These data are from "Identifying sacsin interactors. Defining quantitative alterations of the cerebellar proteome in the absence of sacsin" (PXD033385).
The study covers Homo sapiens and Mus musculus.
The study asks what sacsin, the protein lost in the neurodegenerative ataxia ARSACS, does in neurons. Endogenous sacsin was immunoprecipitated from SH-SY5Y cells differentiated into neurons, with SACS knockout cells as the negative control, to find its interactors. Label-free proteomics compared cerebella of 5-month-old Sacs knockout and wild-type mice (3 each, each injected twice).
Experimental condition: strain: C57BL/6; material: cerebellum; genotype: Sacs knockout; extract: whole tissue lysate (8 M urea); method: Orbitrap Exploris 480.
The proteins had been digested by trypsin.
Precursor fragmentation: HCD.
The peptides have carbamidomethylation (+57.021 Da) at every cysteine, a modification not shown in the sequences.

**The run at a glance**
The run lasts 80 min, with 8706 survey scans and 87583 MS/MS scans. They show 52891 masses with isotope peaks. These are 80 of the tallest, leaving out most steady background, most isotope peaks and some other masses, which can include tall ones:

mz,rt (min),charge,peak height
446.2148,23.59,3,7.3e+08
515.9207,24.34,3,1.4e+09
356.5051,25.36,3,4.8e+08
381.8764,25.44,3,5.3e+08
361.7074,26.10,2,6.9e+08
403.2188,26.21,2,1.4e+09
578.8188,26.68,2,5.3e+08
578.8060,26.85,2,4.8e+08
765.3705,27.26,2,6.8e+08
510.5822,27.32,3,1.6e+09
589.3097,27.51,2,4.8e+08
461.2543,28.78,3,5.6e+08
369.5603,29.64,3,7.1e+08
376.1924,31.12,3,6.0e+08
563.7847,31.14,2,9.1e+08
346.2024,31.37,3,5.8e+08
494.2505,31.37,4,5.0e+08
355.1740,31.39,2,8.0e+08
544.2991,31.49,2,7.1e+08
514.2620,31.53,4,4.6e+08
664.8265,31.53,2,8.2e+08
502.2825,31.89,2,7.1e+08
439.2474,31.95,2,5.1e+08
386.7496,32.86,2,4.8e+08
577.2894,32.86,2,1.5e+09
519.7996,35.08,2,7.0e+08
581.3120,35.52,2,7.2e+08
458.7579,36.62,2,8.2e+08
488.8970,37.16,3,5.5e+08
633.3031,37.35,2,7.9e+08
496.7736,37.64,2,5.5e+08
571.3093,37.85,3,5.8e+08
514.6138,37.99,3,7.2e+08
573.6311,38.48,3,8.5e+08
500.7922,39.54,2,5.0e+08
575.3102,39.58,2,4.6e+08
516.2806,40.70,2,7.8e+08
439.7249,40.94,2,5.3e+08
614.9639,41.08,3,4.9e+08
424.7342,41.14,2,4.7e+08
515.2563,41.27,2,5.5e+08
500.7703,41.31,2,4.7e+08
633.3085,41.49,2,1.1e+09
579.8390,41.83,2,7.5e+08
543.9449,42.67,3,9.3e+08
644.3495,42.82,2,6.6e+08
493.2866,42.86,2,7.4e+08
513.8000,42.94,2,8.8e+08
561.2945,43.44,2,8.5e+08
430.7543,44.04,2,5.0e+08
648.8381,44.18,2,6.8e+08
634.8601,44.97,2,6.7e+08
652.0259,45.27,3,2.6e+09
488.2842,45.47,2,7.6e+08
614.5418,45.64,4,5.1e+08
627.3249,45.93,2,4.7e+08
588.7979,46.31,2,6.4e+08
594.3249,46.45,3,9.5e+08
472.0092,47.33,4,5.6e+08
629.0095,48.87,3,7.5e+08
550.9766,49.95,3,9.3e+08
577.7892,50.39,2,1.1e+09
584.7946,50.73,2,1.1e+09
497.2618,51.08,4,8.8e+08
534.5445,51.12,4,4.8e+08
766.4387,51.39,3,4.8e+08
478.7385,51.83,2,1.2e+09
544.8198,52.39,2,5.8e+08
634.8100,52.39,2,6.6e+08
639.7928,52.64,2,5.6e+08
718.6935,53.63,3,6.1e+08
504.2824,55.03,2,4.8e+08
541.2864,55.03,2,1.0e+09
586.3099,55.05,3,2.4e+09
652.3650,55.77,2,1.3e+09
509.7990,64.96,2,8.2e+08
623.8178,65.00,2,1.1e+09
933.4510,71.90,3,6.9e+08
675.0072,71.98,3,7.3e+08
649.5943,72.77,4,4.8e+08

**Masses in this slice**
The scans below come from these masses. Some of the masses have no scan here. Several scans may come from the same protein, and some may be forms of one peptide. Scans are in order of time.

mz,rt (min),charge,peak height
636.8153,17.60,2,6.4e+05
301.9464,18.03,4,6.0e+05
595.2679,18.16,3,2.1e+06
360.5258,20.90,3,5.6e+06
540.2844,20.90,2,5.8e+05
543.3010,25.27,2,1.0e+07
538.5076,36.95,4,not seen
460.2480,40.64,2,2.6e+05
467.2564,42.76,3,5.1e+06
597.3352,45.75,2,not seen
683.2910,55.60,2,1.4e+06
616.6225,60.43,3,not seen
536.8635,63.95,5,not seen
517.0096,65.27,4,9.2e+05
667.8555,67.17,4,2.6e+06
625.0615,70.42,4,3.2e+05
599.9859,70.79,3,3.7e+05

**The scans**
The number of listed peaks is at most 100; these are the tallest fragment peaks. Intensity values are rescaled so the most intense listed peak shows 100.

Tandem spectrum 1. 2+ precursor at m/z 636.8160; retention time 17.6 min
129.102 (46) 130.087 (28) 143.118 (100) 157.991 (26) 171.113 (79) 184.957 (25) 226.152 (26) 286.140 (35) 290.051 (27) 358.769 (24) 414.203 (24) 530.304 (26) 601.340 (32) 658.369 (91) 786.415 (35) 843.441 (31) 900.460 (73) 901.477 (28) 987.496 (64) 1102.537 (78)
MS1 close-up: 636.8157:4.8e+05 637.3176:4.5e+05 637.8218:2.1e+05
Match: AVDSGGQGAAAAAAR 99%
Protein: Ubiquitin carboxyl-terminal hydrolase MINDY-2 (Mindy2, Q6PDI6)
Peaks accounted for: 530.304 y6, 601.340 y7 +A, 658.369 y8 +G, 786.415 y9 +Q, 843.441 y10 +G, 900.460 y11 +G, 987.496 y12 +S, 1102.537 y13 +D, 171.113 b2 +AV, 286.140 b3 +D, 143.118 a2

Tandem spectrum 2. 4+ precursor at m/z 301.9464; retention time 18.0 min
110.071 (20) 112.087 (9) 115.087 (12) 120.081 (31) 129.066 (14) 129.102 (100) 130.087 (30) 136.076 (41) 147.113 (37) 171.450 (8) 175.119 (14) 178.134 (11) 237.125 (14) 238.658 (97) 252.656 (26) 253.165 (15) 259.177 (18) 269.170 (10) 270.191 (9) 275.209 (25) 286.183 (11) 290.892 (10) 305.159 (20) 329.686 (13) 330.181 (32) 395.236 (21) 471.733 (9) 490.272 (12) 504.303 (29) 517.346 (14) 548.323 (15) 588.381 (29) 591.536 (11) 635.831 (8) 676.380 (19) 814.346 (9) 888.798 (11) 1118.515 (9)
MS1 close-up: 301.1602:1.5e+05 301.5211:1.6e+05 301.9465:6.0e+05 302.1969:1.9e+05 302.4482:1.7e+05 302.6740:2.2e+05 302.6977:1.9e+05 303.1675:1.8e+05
Match: IRPHIATLRK 99%
Protein: Pumilio homolog 1 (Pum1, Q80U78)
Peaks accounted for: 147.113 y1 +K, 517.346 y4 +TLR, 259.177 y4++, 588.381 y5 +A, 270.191 b2 +IR, 504.303 b4 +PH, 252.656 b4++, 395.236 b7++ +IAT, 129.102 y1-H2O, 130.087 y1-NH3, 286.183 y2-NH3, 253.165 b2-NH3, 175.119 b3-H2O++, 110.071 imm(H), 112.087 imm(R-NH3)

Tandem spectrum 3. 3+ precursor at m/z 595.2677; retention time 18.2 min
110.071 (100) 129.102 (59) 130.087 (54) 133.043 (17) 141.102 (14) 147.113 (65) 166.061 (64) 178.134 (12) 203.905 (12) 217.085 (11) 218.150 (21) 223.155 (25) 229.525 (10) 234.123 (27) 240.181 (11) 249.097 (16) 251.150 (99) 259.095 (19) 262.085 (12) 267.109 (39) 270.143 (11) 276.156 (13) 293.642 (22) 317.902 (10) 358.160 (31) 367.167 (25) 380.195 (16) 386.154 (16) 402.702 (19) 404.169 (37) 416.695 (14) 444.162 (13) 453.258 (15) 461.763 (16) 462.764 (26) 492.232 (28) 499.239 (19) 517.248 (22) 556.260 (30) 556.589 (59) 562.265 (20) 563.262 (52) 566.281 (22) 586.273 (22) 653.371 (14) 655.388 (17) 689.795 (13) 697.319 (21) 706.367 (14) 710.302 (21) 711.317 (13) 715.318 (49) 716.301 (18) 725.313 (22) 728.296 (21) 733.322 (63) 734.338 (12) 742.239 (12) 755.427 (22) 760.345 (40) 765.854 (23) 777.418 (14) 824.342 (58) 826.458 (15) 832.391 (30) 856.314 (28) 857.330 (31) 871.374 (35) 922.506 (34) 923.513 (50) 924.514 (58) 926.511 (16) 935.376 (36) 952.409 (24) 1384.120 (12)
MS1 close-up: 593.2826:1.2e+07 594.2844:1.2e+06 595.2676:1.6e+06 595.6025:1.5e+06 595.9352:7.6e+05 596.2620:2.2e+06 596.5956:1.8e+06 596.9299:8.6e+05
Match: EHHLSEVQNM(ox)ASEEK 99%
Protein: Isocitrate dehydrogenase [NAD] subunit, mitochondrial (Idh3b, Q91VA7)
Peaks accounted for: 147.113 y1 +K, 276.156 y2 +E, 492.232 y4 +SE, 563.262 y5 +A, 710.302 y6 +M(ox), 824.342 y7 +N, 952.409 y8 +Q, 267.109 b2 +EH, 404.169 b3 +H, 517.248 b4 +L, 733.322 b6 +SE, 367.167 b6++, 832.391 b7 +V, 416.695 b7++, 129.102 y1-H2O, 130.087 y1-NH3, 760.345 y7-CH4SO, 935.376 y8-NH3, 249.097 b2-H2O, 386.154 b3-H2O, 499.239 b4-H2O, 586.273 b5-H2O, 293.642 b5-H2O++, 715.318 b6-H2O, 358.160 b6-H2O++, 223.155 int HL-CO, 251.150 int HL, 262.085 int NM(ox), 110.071 imm(H)

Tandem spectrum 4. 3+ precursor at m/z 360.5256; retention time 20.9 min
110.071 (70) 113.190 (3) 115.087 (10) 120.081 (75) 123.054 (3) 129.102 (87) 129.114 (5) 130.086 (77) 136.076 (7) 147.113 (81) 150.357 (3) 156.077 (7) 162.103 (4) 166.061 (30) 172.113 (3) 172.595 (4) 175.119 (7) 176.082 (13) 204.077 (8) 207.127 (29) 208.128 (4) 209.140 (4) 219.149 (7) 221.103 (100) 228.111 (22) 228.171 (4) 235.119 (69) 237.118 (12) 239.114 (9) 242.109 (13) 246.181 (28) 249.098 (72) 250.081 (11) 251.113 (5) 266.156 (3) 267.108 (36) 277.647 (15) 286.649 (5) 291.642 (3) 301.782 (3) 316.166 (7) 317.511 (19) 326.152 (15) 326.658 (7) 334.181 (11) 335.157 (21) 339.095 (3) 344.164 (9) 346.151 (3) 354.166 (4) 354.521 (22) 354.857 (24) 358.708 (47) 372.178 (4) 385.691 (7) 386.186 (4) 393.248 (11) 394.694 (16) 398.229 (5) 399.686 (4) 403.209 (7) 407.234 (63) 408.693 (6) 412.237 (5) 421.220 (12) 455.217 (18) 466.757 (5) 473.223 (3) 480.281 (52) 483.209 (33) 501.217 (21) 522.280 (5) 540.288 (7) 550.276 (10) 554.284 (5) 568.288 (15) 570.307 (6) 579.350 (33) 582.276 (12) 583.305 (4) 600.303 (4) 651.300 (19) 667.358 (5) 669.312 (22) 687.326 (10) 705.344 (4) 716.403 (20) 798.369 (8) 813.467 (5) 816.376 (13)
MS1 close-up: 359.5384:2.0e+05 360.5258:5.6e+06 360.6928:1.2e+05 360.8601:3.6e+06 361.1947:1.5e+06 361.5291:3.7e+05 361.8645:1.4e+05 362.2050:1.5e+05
Match: EHPHVSFVK 99%
Protein: Glutaredoxin-3 (Glrx3, Q9CQM9)
Peaks accounted for: 147.113 y1 +K, 246.181 y2 +V, 393.248 y3 +F, 480.281 y4 +S, 579.350 y5 +V, 716.403 y6 +H, 358.708 y6++, 813.467 y7 +P, 407.234 y7++, 317.511 y8+++ +H, 267.108 b2 +EH, 501.217 b4 +PH, 251.113 b4++, 687.326 b6 +VS, 344.164 b6++, 129.102 y1-H2O, 130.086 y1-NH3, 228.171 y2-H2O, 398.229 y7-H2O++, 466.757 y8-H2O++, 249.098 b2-H2O, 346.151 b3-H2O, 483.209 b4-H2O, 242.109 b4-H2O++, 582.276 b5-H2O, 291.642 b5-H2O++, 669.312 b6-H2O, 335.157 b6-H2O++, 816.376 b7-H2O, 408.693 b7-H2O++, 239.114 a2, 473.223 a4, 354.521 parent-H2O+++, 540.288 parent++, 235.119 int HP, 372.178 int HPH, 421.220 int PHVS, 568.288 int PHVSF, 667.358 int PHVSFV, 110.071 imm(H), 120.081 imm(F), 354.857 parent-H2O+++ 13C

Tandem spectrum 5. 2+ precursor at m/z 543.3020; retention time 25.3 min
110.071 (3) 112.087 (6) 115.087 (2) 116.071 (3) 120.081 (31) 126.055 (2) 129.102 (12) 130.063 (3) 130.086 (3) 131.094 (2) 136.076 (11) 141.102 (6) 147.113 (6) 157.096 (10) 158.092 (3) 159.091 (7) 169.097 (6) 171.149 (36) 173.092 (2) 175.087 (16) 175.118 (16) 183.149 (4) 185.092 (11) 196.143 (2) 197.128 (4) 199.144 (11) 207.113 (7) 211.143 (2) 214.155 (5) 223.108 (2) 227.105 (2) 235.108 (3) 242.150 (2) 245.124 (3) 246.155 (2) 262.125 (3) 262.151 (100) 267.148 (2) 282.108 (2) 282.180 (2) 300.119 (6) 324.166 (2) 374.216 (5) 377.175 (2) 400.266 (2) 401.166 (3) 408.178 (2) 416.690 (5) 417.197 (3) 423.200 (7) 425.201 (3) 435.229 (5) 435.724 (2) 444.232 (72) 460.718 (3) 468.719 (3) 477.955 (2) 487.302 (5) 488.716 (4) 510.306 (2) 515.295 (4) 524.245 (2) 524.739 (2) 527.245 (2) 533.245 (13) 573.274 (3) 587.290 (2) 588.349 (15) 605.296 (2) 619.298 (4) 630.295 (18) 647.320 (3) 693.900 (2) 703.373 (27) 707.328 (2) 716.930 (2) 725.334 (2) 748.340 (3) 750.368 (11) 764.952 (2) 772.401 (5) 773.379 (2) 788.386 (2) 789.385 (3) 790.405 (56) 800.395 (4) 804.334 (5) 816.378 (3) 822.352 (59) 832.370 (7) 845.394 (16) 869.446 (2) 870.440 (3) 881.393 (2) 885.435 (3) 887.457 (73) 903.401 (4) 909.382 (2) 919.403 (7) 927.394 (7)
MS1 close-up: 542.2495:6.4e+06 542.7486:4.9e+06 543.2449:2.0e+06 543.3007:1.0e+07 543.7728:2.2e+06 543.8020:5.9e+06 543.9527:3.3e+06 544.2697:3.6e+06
Match: VVPSDTLQAR 99%
Protein: Metabotropic glutamate receptor 1 (Grm1, P97772)
Peaks accounted for: 175.118 y1 +R, 246.155 y2 +A, 374.216 y3 +Q, 487.302 y4 +L, 588.349 y5 +T, 703.373 y6 +D, 790.405 y7 +S, 887.457 y8 +P, 444.232 y8++, 199.144 b2 +VV, 158.092 y1-NH3, 772.401 y7-H2O, 773.379 y7-NH3, 869.446 y8-H2O, 435.229 y8-H2O++, 435.724 y8-NH3++, 171.149 a2, 282.108 int PSD-H2O, 300.119 int PSD, 401.166 int PSDT, 417.197 int SDTL, 112.087 imm(R-NH3)

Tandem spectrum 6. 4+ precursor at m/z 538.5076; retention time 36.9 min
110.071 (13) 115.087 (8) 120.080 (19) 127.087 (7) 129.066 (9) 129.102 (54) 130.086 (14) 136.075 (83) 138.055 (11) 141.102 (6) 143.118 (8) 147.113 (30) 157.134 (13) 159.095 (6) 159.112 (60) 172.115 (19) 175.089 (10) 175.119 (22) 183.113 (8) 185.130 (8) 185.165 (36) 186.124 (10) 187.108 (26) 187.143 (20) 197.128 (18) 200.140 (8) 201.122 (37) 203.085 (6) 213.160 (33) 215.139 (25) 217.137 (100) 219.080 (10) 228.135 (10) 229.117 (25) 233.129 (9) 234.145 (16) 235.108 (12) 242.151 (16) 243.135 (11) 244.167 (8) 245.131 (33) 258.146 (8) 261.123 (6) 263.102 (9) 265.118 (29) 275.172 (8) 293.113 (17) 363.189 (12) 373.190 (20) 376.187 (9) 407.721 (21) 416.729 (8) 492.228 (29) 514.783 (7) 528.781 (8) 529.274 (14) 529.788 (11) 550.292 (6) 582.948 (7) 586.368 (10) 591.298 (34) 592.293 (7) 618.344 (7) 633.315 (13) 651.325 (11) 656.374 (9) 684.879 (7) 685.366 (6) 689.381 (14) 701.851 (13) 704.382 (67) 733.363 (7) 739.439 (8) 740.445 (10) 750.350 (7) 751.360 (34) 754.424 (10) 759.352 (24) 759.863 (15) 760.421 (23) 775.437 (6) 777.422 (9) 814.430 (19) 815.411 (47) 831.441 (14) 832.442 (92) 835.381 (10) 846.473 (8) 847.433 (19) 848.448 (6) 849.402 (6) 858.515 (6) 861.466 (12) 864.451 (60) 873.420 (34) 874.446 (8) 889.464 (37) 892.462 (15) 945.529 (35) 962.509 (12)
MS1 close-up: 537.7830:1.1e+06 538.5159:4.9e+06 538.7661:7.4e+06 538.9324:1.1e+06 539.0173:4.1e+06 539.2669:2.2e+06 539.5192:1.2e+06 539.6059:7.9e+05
Match: YEIDLDTSDHAHLEHISR 99%
Protein: ATP-dependent 6-phosphofructokinase, muscle type (Pfkm, P47857)
Peaks accounted for: 175.119 y1 +R, 754.424 y6, 962.509 y8 +AH, 550.292 y9++ +H, 651.325 y11++ +SD, 701.851 y12++ +T, 759.352 y13++ +D, 873.420 y15++ +DL, 293.113 b2 +YE, 874.446 y7-NH3, 750.350 y13-H2O++, 265.118 a2, 110.071 imm(H), 136.075 imm(Y)
Probably co-isolated: MLQLVEESK/2 at m/z 538.79, with 147.113 y1, 234.145 y2, 245.131 b2, 363.189 y3, 373.190 b3, 492.228 y4, 591.298 y5, 704.382 y6, 832.442 y7, 945.529 y8

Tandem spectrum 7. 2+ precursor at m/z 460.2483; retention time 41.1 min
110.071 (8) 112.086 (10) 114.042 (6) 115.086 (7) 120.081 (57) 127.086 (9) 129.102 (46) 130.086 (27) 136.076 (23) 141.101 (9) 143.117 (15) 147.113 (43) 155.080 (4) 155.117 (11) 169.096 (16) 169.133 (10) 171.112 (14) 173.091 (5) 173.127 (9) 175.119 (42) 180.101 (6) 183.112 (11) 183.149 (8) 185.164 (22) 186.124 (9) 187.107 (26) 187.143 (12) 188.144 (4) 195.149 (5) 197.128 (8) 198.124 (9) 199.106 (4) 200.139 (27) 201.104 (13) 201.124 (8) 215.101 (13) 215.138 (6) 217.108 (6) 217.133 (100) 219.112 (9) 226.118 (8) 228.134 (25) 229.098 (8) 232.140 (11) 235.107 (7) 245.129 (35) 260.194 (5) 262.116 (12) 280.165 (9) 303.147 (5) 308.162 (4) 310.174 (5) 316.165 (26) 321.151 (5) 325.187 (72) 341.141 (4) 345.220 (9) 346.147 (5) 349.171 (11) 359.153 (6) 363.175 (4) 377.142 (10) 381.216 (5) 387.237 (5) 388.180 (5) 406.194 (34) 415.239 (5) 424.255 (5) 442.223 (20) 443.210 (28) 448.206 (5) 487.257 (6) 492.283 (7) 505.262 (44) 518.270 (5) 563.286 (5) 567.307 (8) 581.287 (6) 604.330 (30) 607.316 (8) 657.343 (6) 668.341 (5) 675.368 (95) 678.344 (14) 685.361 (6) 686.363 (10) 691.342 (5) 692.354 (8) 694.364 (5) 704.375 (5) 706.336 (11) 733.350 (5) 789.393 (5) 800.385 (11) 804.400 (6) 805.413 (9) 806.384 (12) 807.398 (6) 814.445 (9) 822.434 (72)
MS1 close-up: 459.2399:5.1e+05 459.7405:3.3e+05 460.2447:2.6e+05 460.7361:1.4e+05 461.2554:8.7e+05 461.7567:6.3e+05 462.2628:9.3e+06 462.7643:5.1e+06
Match: PFAVVGSDK 99%
Protein: Neuronal-specific septin-3 (Septin3, Q9Z1S5)
Peaks accounted for: 147.113 y1 +K, 349.171 y3 +SD, 406.194 y4 +G, 505.262 y5 +V, 604.330 y6 +V, 675.368 y7 +A, 822.434 y8 +F, 245.129 b2 +PF, 316.165 b3 +A, 415.239 b4 +V, 129.102 y1-H2O, 130.086 y1-NH3, 388.180 y4-H2O, 487.257 y5-H2O, 805.413 y8-NH3, 217.133 a2, 387.237 a4, 143.117 int AV-CO, 171.112 int AV, 219.112 int FA, 359.153 int VGSD, 120.081 imm(F)

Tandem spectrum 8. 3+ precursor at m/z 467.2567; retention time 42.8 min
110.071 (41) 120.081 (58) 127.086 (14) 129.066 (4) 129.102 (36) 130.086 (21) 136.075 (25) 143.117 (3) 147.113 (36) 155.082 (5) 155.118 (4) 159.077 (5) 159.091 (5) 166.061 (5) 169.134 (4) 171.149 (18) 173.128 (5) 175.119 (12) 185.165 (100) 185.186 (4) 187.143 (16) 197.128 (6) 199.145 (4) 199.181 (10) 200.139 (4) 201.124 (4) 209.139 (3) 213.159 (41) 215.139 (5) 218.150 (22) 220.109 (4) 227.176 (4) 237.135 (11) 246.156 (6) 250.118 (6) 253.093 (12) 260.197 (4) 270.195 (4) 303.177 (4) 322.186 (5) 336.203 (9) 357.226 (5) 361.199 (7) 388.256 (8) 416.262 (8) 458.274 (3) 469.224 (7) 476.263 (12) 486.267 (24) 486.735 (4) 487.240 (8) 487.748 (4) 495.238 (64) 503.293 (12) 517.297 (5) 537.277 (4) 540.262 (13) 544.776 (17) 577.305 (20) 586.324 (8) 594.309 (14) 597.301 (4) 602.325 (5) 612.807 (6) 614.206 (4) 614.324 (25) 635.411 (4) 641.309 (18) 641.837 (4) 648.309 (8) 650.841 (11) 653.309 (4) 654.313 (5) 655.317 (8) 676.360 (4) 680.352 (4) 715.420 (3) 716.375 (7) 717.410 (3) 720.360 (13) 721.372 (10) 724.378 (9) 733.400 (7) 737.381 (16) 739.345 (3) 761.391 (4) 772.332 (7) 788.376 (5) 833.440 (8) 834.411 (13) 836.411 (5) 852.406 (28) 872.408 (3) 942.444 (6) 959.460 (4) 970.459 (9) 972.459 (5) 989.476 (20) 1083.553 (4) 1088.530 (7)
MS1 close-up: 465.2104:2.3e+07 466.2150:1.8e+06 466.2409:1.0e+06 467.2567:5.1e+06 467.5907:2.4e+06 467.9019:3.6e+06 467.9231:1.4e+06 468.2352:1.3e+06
Match: none found

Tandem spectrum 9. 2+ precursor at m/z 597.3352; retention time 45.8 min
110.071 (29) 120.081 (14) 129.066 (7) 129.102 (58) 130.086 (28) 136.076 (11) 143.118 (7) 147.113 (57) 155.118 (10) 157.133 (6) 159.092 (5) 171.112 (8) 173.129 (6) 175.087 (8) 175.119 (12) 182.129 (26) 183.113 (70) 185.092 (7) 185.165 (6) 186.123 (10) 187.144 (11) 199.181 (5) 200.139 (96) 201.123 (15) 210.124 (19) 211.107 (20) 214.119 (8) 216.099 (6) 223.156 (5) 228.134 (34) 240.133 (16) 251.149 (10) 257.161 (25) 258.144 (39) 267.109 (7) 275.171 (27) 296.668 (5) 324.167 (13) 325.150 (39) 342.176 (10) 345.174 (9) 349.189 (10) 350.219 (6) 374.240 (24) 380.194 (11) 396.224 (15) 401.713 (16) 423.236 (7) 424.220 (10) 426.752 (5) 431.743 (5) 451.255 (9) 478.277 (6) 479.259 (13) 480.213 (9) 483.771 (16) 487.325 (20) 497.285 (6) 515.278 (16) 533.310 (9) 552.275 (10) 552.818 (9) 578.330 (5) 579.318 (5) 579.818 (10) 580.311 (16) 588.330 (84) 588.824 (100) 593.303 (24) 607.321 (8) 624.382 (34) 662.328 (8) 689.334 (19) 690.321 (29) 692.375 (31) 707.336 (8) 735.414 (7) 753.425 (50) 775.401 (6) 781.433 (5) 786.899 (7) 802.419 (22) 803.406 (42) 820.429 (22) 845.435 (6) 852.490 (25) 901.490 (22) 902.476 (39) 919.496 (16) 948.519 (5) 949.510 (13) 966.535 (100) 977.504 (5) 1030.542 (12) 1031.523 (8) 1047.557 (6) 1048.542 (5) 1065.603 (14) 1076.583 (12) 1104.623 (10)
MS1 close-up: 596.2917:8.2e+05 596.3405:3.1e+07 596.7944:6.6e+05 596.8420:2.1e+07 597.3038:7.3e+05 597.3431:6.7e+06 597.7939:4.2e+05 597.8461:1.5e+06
Match: QVNVEHLVQK 99%
Protein: ATP-dependent 6-phosphofructokinase, muscle type (Pfkm, P47857)
Peaks accounted for: 147.113 y1 +K, 275.171 y2 +Q, 374.240 y3 +V, 487.325 y4 +L, 624.382 y5 +H, 753.425 y6 +E, 852.490 y7 +V, 426.752 y7++, 966.535 y8 +N, 483.771 y8++, 1065.603 y9 +V, 533.310 y9++, 228.134 b2 +QV, 342.176 b3 +N, 820.429 b7, 919.496 b8 +V, 1047.557 b9 +Q, 129.102 y1-H2O, 130.086 y1-NH3, 257.161 y2-H2O, 258.144 y2-NH3, 735.414 y6-H2O, 948.519 y8-H2O, 949.510 y8-NH3, 210.124 b2-H2O, 211.107 b2-NH3, 324.167 b3-H2O, 325.150 b3-NH3, 423.236 b4-H2O, 424.220 b4-NH3, 552.275 b5-H2O, 689.334 b6-H2O, 690.321 b6-NH3, 345.174 b6-H2O++, 802.419 b7-H2O, 803.406 b7-NH3, 401.713 b7-H2O++, 901.490 b8-H2O, 902.476 b8-NH3, 515.278 b9-H2O++, 200.139 a2, 588.330 parent-H2O++, 588.824 parent-NH3++, 186.123 int VN-CO, 214.119 int VN, 223.156 int HL-CO, 251.149 int HL, 267.109 int EH, 350.219 int HLV, 380.194 int EHL, 478.277 int HLVQ, 479.259 int VEHL, 110.071 imm(H)

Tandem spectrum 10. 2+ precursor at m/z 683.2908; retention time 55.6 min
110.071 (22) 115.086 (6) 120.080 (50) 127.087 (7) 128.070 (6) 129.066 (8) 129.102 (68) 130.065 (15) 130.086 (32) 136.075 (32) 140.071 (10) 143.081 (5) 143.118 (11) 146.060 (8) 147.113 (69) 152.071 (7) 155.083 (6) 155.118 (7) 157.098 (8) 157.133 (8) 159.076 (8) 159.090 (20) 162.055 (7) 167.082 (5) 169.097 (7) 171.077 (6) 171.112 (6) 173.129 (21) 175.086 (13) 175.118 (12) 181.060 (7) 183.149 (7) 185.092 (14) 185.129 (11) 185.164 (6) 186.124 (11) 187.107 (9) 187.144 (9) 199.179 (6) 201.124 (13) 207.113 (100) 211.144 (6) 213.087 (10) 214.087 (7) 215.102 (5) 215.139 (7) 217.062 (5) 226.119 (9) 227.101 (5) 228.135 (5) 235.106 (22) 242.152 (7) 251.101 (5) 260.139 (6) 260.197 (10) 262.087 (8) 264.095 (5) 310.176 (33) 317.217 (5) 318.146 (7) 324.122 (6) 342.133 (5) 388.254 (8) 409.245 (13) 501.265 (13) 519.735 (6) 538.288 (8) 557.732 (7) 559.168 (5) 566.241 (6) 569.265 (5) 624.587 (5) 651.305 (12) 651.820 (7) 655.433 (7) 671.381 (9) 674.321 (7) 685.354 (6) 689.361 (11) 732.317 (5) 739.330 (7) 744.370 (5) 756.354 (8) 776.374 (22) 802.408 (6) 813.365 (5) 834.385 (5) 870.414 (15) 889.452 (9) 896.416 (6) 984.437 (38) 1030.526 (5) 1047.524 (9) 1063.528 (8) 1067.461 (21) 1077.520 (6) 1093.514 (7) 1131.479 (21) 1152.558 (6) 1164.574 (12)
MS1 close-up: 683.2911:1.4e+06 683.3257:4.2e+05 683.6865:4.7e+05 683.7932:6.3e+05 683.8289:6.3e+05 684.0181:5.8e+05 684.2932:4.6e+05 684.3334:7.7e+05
Match: SFM(ox)NNW(diox)EVYK 90%
Protein: ATP-dependent 6-phosphofructokinase, muscle type (Pfkm, P47857)
Peaks accounted for: 147.113 y1 +K, 310.176 y2 +Y, 409.245 y3 +V, 538.288 y4 +E, 756.354 y5 +W(diox), 984.437 y7 +NN, 1131.479 y8 +M(ox), 566.241 y8++, 235.106 b2 +SF, 129.102 y1-H2O, 130.086 y1-NH3, 739.330 y5-NH3, 557.732 y8-NH3++, 318.146 b3-CH4SO, 207.113 a2, 120.080 imm(F), 136.075 imm(Y), 159.090 imm(W)

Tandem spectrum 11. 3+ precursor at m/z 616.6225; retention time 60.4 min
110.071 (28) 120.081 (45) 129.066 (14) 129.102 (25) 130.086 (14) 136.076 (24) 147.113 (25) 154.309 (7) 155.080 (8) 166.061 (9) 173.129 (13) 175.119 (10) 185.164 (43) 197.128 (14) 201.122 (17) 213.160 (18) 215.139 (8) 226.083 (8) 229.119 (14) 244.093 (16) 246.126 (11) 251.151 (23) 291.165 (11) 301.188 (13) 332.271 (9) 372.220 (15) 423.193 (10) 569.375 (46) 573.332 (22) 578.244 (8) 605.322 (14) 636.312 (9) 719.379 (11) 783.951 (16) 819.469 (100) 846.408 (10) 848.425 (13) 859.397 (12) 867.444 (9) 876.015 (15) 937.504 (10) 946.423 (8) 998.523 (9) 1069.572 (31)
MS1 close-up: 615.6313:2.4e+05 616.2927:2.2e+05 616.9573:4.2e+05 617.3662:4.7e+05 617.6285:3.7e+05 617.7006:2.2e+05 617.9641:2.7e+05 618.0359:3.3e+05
Match: no peptide assigned

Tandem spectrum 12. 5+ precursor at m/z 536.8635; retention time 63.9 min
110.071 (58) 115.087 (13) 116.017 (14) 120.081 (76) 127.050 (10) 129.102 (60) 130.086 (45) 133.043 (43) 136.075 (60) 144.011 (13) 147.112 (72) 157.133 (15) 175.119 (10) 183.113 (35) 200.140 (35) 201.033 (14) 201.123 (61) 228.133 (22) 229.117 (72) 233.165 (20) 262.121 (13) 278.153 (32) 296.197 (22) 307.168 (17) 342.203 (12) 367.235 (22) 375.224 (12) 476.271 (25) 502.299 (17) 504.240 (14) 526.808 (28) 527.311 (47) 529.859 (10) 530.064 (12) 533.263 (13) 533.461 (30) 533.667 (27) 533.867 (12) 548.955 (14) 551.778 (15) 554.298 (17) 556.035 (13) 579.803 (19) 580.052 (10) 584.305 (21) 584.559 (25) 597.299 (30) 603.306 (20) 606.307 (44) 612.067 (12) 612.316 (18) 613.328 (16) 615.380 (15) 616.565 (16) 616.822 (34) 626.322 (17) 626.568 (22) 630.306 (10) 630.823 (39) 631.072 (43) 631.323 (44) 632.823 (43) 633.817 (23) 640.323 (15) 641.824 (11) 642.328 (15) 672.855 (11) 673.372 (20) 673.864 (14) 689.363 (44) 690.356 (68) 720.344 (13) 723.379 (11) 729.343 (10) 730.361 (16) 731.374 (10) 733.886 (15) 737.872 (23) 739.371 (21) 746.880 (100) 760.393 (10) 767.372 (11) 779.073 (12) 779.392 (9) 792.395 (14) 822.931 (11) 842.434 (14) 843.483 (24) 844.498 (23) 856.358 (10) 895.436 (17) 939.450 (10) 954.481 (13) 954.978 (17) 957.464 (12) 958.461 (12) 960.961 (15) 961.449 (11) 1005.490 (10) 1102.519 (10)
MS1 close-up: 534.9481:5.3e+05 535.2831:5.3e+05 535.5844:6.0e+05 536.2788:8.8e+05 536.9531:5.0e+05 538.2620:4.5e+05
Match: CGEIREQYGIQRVEAMFHTLDK 90%
Protein: Metabotropic glutamate receptor 1 (Grm1, P97772)
Peaks accounted for: 147.112 y1 +K, 375.224 y3 +LD, 476.271 y4 +T, 613.328 y5 +H, 307.168 y5++, 760.393 y6 +F, 737.872 y12++, 822.931 y14++ +GI, 548.955 y14+++, 603.306 y15+++ +Y, 895.436 b15++, 597.299 b15+++, 960.961 b16++ +M, 129.102 y1-H2O, 130.086 y1-NH3, 856.358 b7-NH3, 133.043 a1, 533.263 parent-H2O^5, 533.461 parent-NH3^5, 110.071 imm(H), 120.081 imm(F), 136.075 imm(Y), 533.667 parent-NH3^5 13C, 533.867 parent-NH3^5 13C2

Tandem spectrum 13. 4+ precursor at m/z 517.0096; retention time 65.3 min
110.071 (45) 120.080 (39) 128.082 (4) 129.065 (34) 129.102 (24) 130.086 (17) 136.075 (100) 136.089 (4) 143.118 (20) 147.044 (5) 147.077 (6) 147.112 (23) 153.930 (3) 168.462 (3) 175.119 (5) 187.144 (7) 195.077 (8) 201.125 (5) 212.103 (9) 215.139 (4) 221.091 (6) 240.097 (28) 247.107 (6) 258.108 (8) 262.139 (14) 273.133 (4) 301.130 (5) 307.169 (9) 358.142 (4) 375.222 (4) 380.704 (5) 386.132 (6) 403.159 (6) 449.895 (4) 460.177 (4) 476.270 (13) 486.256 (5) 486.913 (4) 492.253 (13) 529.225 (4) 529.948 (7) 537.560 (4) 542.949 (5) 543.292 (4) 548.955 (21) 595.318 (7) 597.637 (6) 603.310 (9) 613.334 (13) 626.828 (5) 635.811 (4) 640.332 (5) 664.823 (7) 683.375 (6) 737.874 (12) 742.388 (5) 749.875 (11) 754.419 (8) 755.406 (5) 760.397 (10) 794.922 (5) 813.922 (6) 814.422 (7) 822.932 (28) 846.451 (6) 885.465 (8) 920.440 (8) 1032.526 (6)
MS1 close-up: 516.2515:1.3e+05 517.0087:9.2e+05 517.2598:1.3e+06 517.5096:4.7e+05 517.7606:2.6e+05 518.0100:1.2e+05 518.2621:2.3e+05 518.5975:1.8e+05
Relative to scan 12, this peptide measures about 615.27 Da lighter. The peaks in common include scan 12's y4, y5, y5++, y6, y12++, y14++, y14+++ and y15+++.
Match: EQYGIQRVEAMFHTLDK 99%
Protein: Metabotropic glutamate receptor 1 (Grm1, P97772)
Peaks accounted for: 147.112 y1 +K, 262.139 y2 +D, 375.222 y3 +L, 476.270 y4 +T, 613.334 y5 +H, 307.169 y5++, 760.397 y6 +F, 380.704 y6++, 737.874 y12++, 492.253 y12+++, 529.948 y13+++ +I, 822.932 y14++ +G, 548.955 y14+++, 603.310 y15+++ +Y, 258.108 b2 +EQ, 129.102 y1-H2O, 130.086 y1-NH3, 595.318 y5-H2O, 742.388 y6-H2O, 813.922 y14-H2O++, 814.422 y14-NH3++, 240.097 b2-H2O, 403.159 b3-H2O, 460.177 b4-H2O, 187.144 int TL-CO, 215.139 int TL, 221.091 int YG, 110.071 imm(H), 120.080 imm(F), 136.075 imm(Y)

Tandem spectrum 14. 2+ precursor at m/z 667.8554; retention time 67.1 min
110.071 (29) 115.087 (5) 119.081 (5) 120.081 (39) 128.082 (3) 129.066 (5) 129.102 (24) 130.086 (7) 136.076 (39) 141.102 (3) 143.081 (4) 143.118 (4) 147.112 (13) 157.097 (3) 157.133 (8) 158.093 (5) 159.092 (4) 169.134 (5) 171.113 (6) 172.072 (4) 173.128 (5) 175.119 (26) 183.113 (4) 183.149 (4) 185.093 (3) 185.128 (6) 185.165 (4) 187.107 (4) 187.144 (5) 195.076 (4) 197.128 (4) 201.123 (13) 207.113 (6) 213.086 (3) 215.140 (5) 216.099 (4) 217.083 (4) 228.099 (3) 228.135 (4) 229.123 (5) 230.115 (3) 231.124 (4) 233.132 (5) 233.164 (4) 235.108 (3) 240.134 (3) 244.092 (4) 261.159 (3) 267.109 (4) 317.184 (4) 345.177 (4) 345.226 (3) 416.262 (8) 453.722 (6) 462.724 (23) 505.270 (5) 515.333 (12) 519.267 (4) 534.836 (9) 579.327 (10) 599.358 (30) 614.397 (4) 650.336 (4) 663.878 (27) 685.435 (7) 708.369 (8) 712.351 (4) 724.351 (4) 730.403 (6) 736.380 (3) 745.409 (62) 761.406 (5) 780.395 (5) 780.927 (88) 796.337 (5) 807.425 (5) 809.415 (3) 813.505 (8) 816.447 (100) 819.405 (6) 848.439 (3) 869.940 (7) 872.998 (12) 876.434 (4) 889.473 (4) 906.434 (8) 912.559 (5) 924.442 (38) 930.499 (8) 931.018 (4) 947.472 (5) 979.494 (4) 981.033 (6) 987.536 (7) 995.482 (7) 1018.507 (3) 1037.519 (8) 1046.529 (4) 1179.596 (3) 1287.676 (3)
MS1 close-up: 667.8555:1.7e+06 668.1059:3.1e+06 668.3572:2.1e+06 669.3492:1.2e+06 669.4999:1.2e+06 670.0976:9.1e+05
Match: none found
Seems to contain ions of: KHEAIETDIAAYEERVQAVVAVAR/4 at m/z 667.86, with 175.119 y1, 345.226 y3, 416.262 y4, 515.333 y5, 579.327 b5, 614.397 y6, 685.435 y7, 708.369 b6, 809.415 b7, 912.559 y9, 924.442 b8, 1037.519 b9, 1179.596 b11

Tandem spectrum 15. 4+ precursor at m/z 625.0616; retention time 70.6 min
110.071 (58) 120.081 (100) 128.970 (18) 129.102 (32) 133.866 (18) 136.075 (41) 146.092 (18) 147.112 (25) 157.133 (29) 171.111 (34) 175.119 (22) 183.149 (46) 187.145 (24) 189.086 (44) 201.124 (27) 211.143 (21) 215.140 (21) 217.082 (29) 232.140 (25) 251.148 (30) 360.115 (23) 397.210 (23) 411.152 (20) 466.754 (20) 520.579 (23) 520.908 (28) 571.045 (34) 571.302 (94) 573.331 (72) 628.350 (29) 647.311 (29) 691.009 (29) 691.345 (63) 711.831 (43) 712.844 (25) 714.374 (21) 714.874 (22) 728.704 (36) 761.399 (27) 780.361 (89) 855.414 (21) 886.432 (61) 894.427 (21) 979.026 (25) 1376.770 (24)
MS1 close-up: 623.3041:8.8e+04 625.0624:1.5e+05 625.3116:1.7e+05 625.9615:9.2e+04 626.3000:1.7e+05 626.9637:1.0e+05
Match: DTPLDAIVIHEVYEEGAAARDGR 90%
Protein: InaD-like protein (Patj, Q63ZW7)
Peaks accounted for: 175.119 y1 +R, 232.140 y2 +G, 647.311 y12++, 711.831 y13++ +E, 780.361 y14++ +H, 520.579 y14+++, 886.432 y16++ +VI, 691.009 y19+++ +DAI, 728.704 y20+++ +L, 571.045 y21++++ +P, 217.082 b2 +DT, 189.086 a2, 397.210 int PLDA, 110.071 imm(H), 136.075 imm(Y), 520.908 y14+++ 13C, 691.345 y19+++ 13C

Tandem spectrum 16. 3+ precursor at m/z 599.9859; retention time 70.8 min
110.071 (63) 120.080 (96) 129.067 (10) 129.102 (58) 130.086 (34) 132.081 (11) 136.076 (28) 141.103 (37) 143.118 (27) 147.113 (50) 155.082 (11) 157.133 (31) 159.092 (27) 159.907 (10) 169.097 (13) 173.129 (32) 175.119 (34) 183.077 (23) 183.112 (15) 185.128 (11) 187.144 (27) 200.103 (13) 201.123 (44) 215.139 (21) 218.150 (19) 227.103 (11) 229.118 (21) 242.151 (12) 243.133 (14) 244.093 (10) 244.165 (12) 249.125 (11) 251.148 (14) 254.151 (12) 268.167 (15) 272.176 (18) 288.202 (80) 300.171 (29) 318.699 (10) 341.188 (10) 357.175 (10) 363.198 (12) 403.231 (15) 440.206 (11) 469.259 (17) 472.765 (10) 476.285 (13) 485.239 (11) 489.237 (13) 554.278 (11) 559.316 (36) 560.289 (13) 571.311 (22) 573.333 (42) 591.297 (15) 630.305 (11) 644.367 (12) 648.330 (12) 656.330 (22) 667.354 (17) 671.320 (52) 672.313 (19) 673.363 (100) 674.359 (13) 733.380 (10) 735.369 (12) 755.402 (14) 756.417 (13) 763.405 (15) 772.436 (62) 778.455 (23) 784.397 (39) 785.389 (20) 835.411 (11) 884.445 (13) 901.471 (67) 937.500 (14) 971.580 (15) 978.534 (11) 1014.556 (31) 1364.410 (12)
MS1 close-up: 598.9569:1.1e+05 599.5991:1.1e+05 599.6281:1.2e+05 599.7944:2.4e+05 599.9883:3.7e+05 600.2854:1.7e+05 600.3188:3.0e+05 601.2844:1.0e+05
Match: LWAGDQILEVNGVDLR 99%
Protein: InaD-like protein (Patj, Q63ZW7)
Peaks accounted for: 175.119 y1 +R, 288.202 y2 +L, 403.231 y3 +D, 559.316 y5 +GV, 673.363 y6 +N, 772.436 y7 +V, 901.471 y8 +E, 1014.556 y9 +L, 300.171 b2 +LW, 671.320 b6, 784.397 b7 +I, 656.330 y6-NH3, 755.402 y7-NH3, 884.445 y8-NH3, 272.176 a2, 244.093 int AGD, 357.175 int DQI, 159.092 imm(W)

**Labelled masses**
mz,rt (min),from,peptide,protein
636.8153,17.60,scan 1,AVDSGGQGAAAAAAR,Mindy2
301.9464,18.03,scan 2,IRPHIATLRK,Pum1
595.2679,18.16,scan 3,EHHLSEVQNM(ox)ASEEK,Idh3b
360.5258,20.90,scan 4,EHPHVSFVK,Glrx3
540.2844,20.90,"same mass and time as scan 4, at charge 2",EHPHVSFVK,Glrx3
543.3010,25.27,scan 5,VVPSDTLQAR,Grm1
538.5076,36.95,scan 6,YEIDLDTSDHAHLEHISR,Pfkm
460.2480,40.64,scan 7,PFAVVGSDK,Septin3
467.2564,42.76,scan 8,unassigned,-
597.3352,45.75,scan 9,QVNVEHLVQK,Pfkm
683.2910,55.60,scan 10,SFM(ox)NNW(diox)EVYK,Pfkm
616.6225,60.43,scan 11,unassigned,-
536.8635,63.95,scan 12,CGEIREQYGIQRVEAMFHTLDK,Grm1
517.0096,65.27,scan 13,EQYGIQRVEAMFHTLDK,Grm1
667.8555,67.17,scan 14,unassigned,-
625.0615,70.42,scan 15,DTPLDAIVIHEVYEEGAAARDGR,Patj
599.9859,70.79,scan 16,LWAGDQILEVNGVDLR,Patj

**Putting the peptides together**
- Scans 5, 12 and 13: 3 peptides of Metabotropic glutamate receptor 1 (Grm1, P97772). These scans cover residues 67-88 and 204-213 of its 1199 residues.
- Scans 6, 9 and 10: 3 peptides of ATP-dependent 6-phosphofructokinase, muscle type (Pfkm, P47857). These scans cover residues 377-386, 606-615 and 755-772 of its 780 residues.
- Scans 15 and 16: 2 peptides of InaD-like protein (Patj, Q63ZW7). These scans cover residues 1491-1529 of its 1834 residues.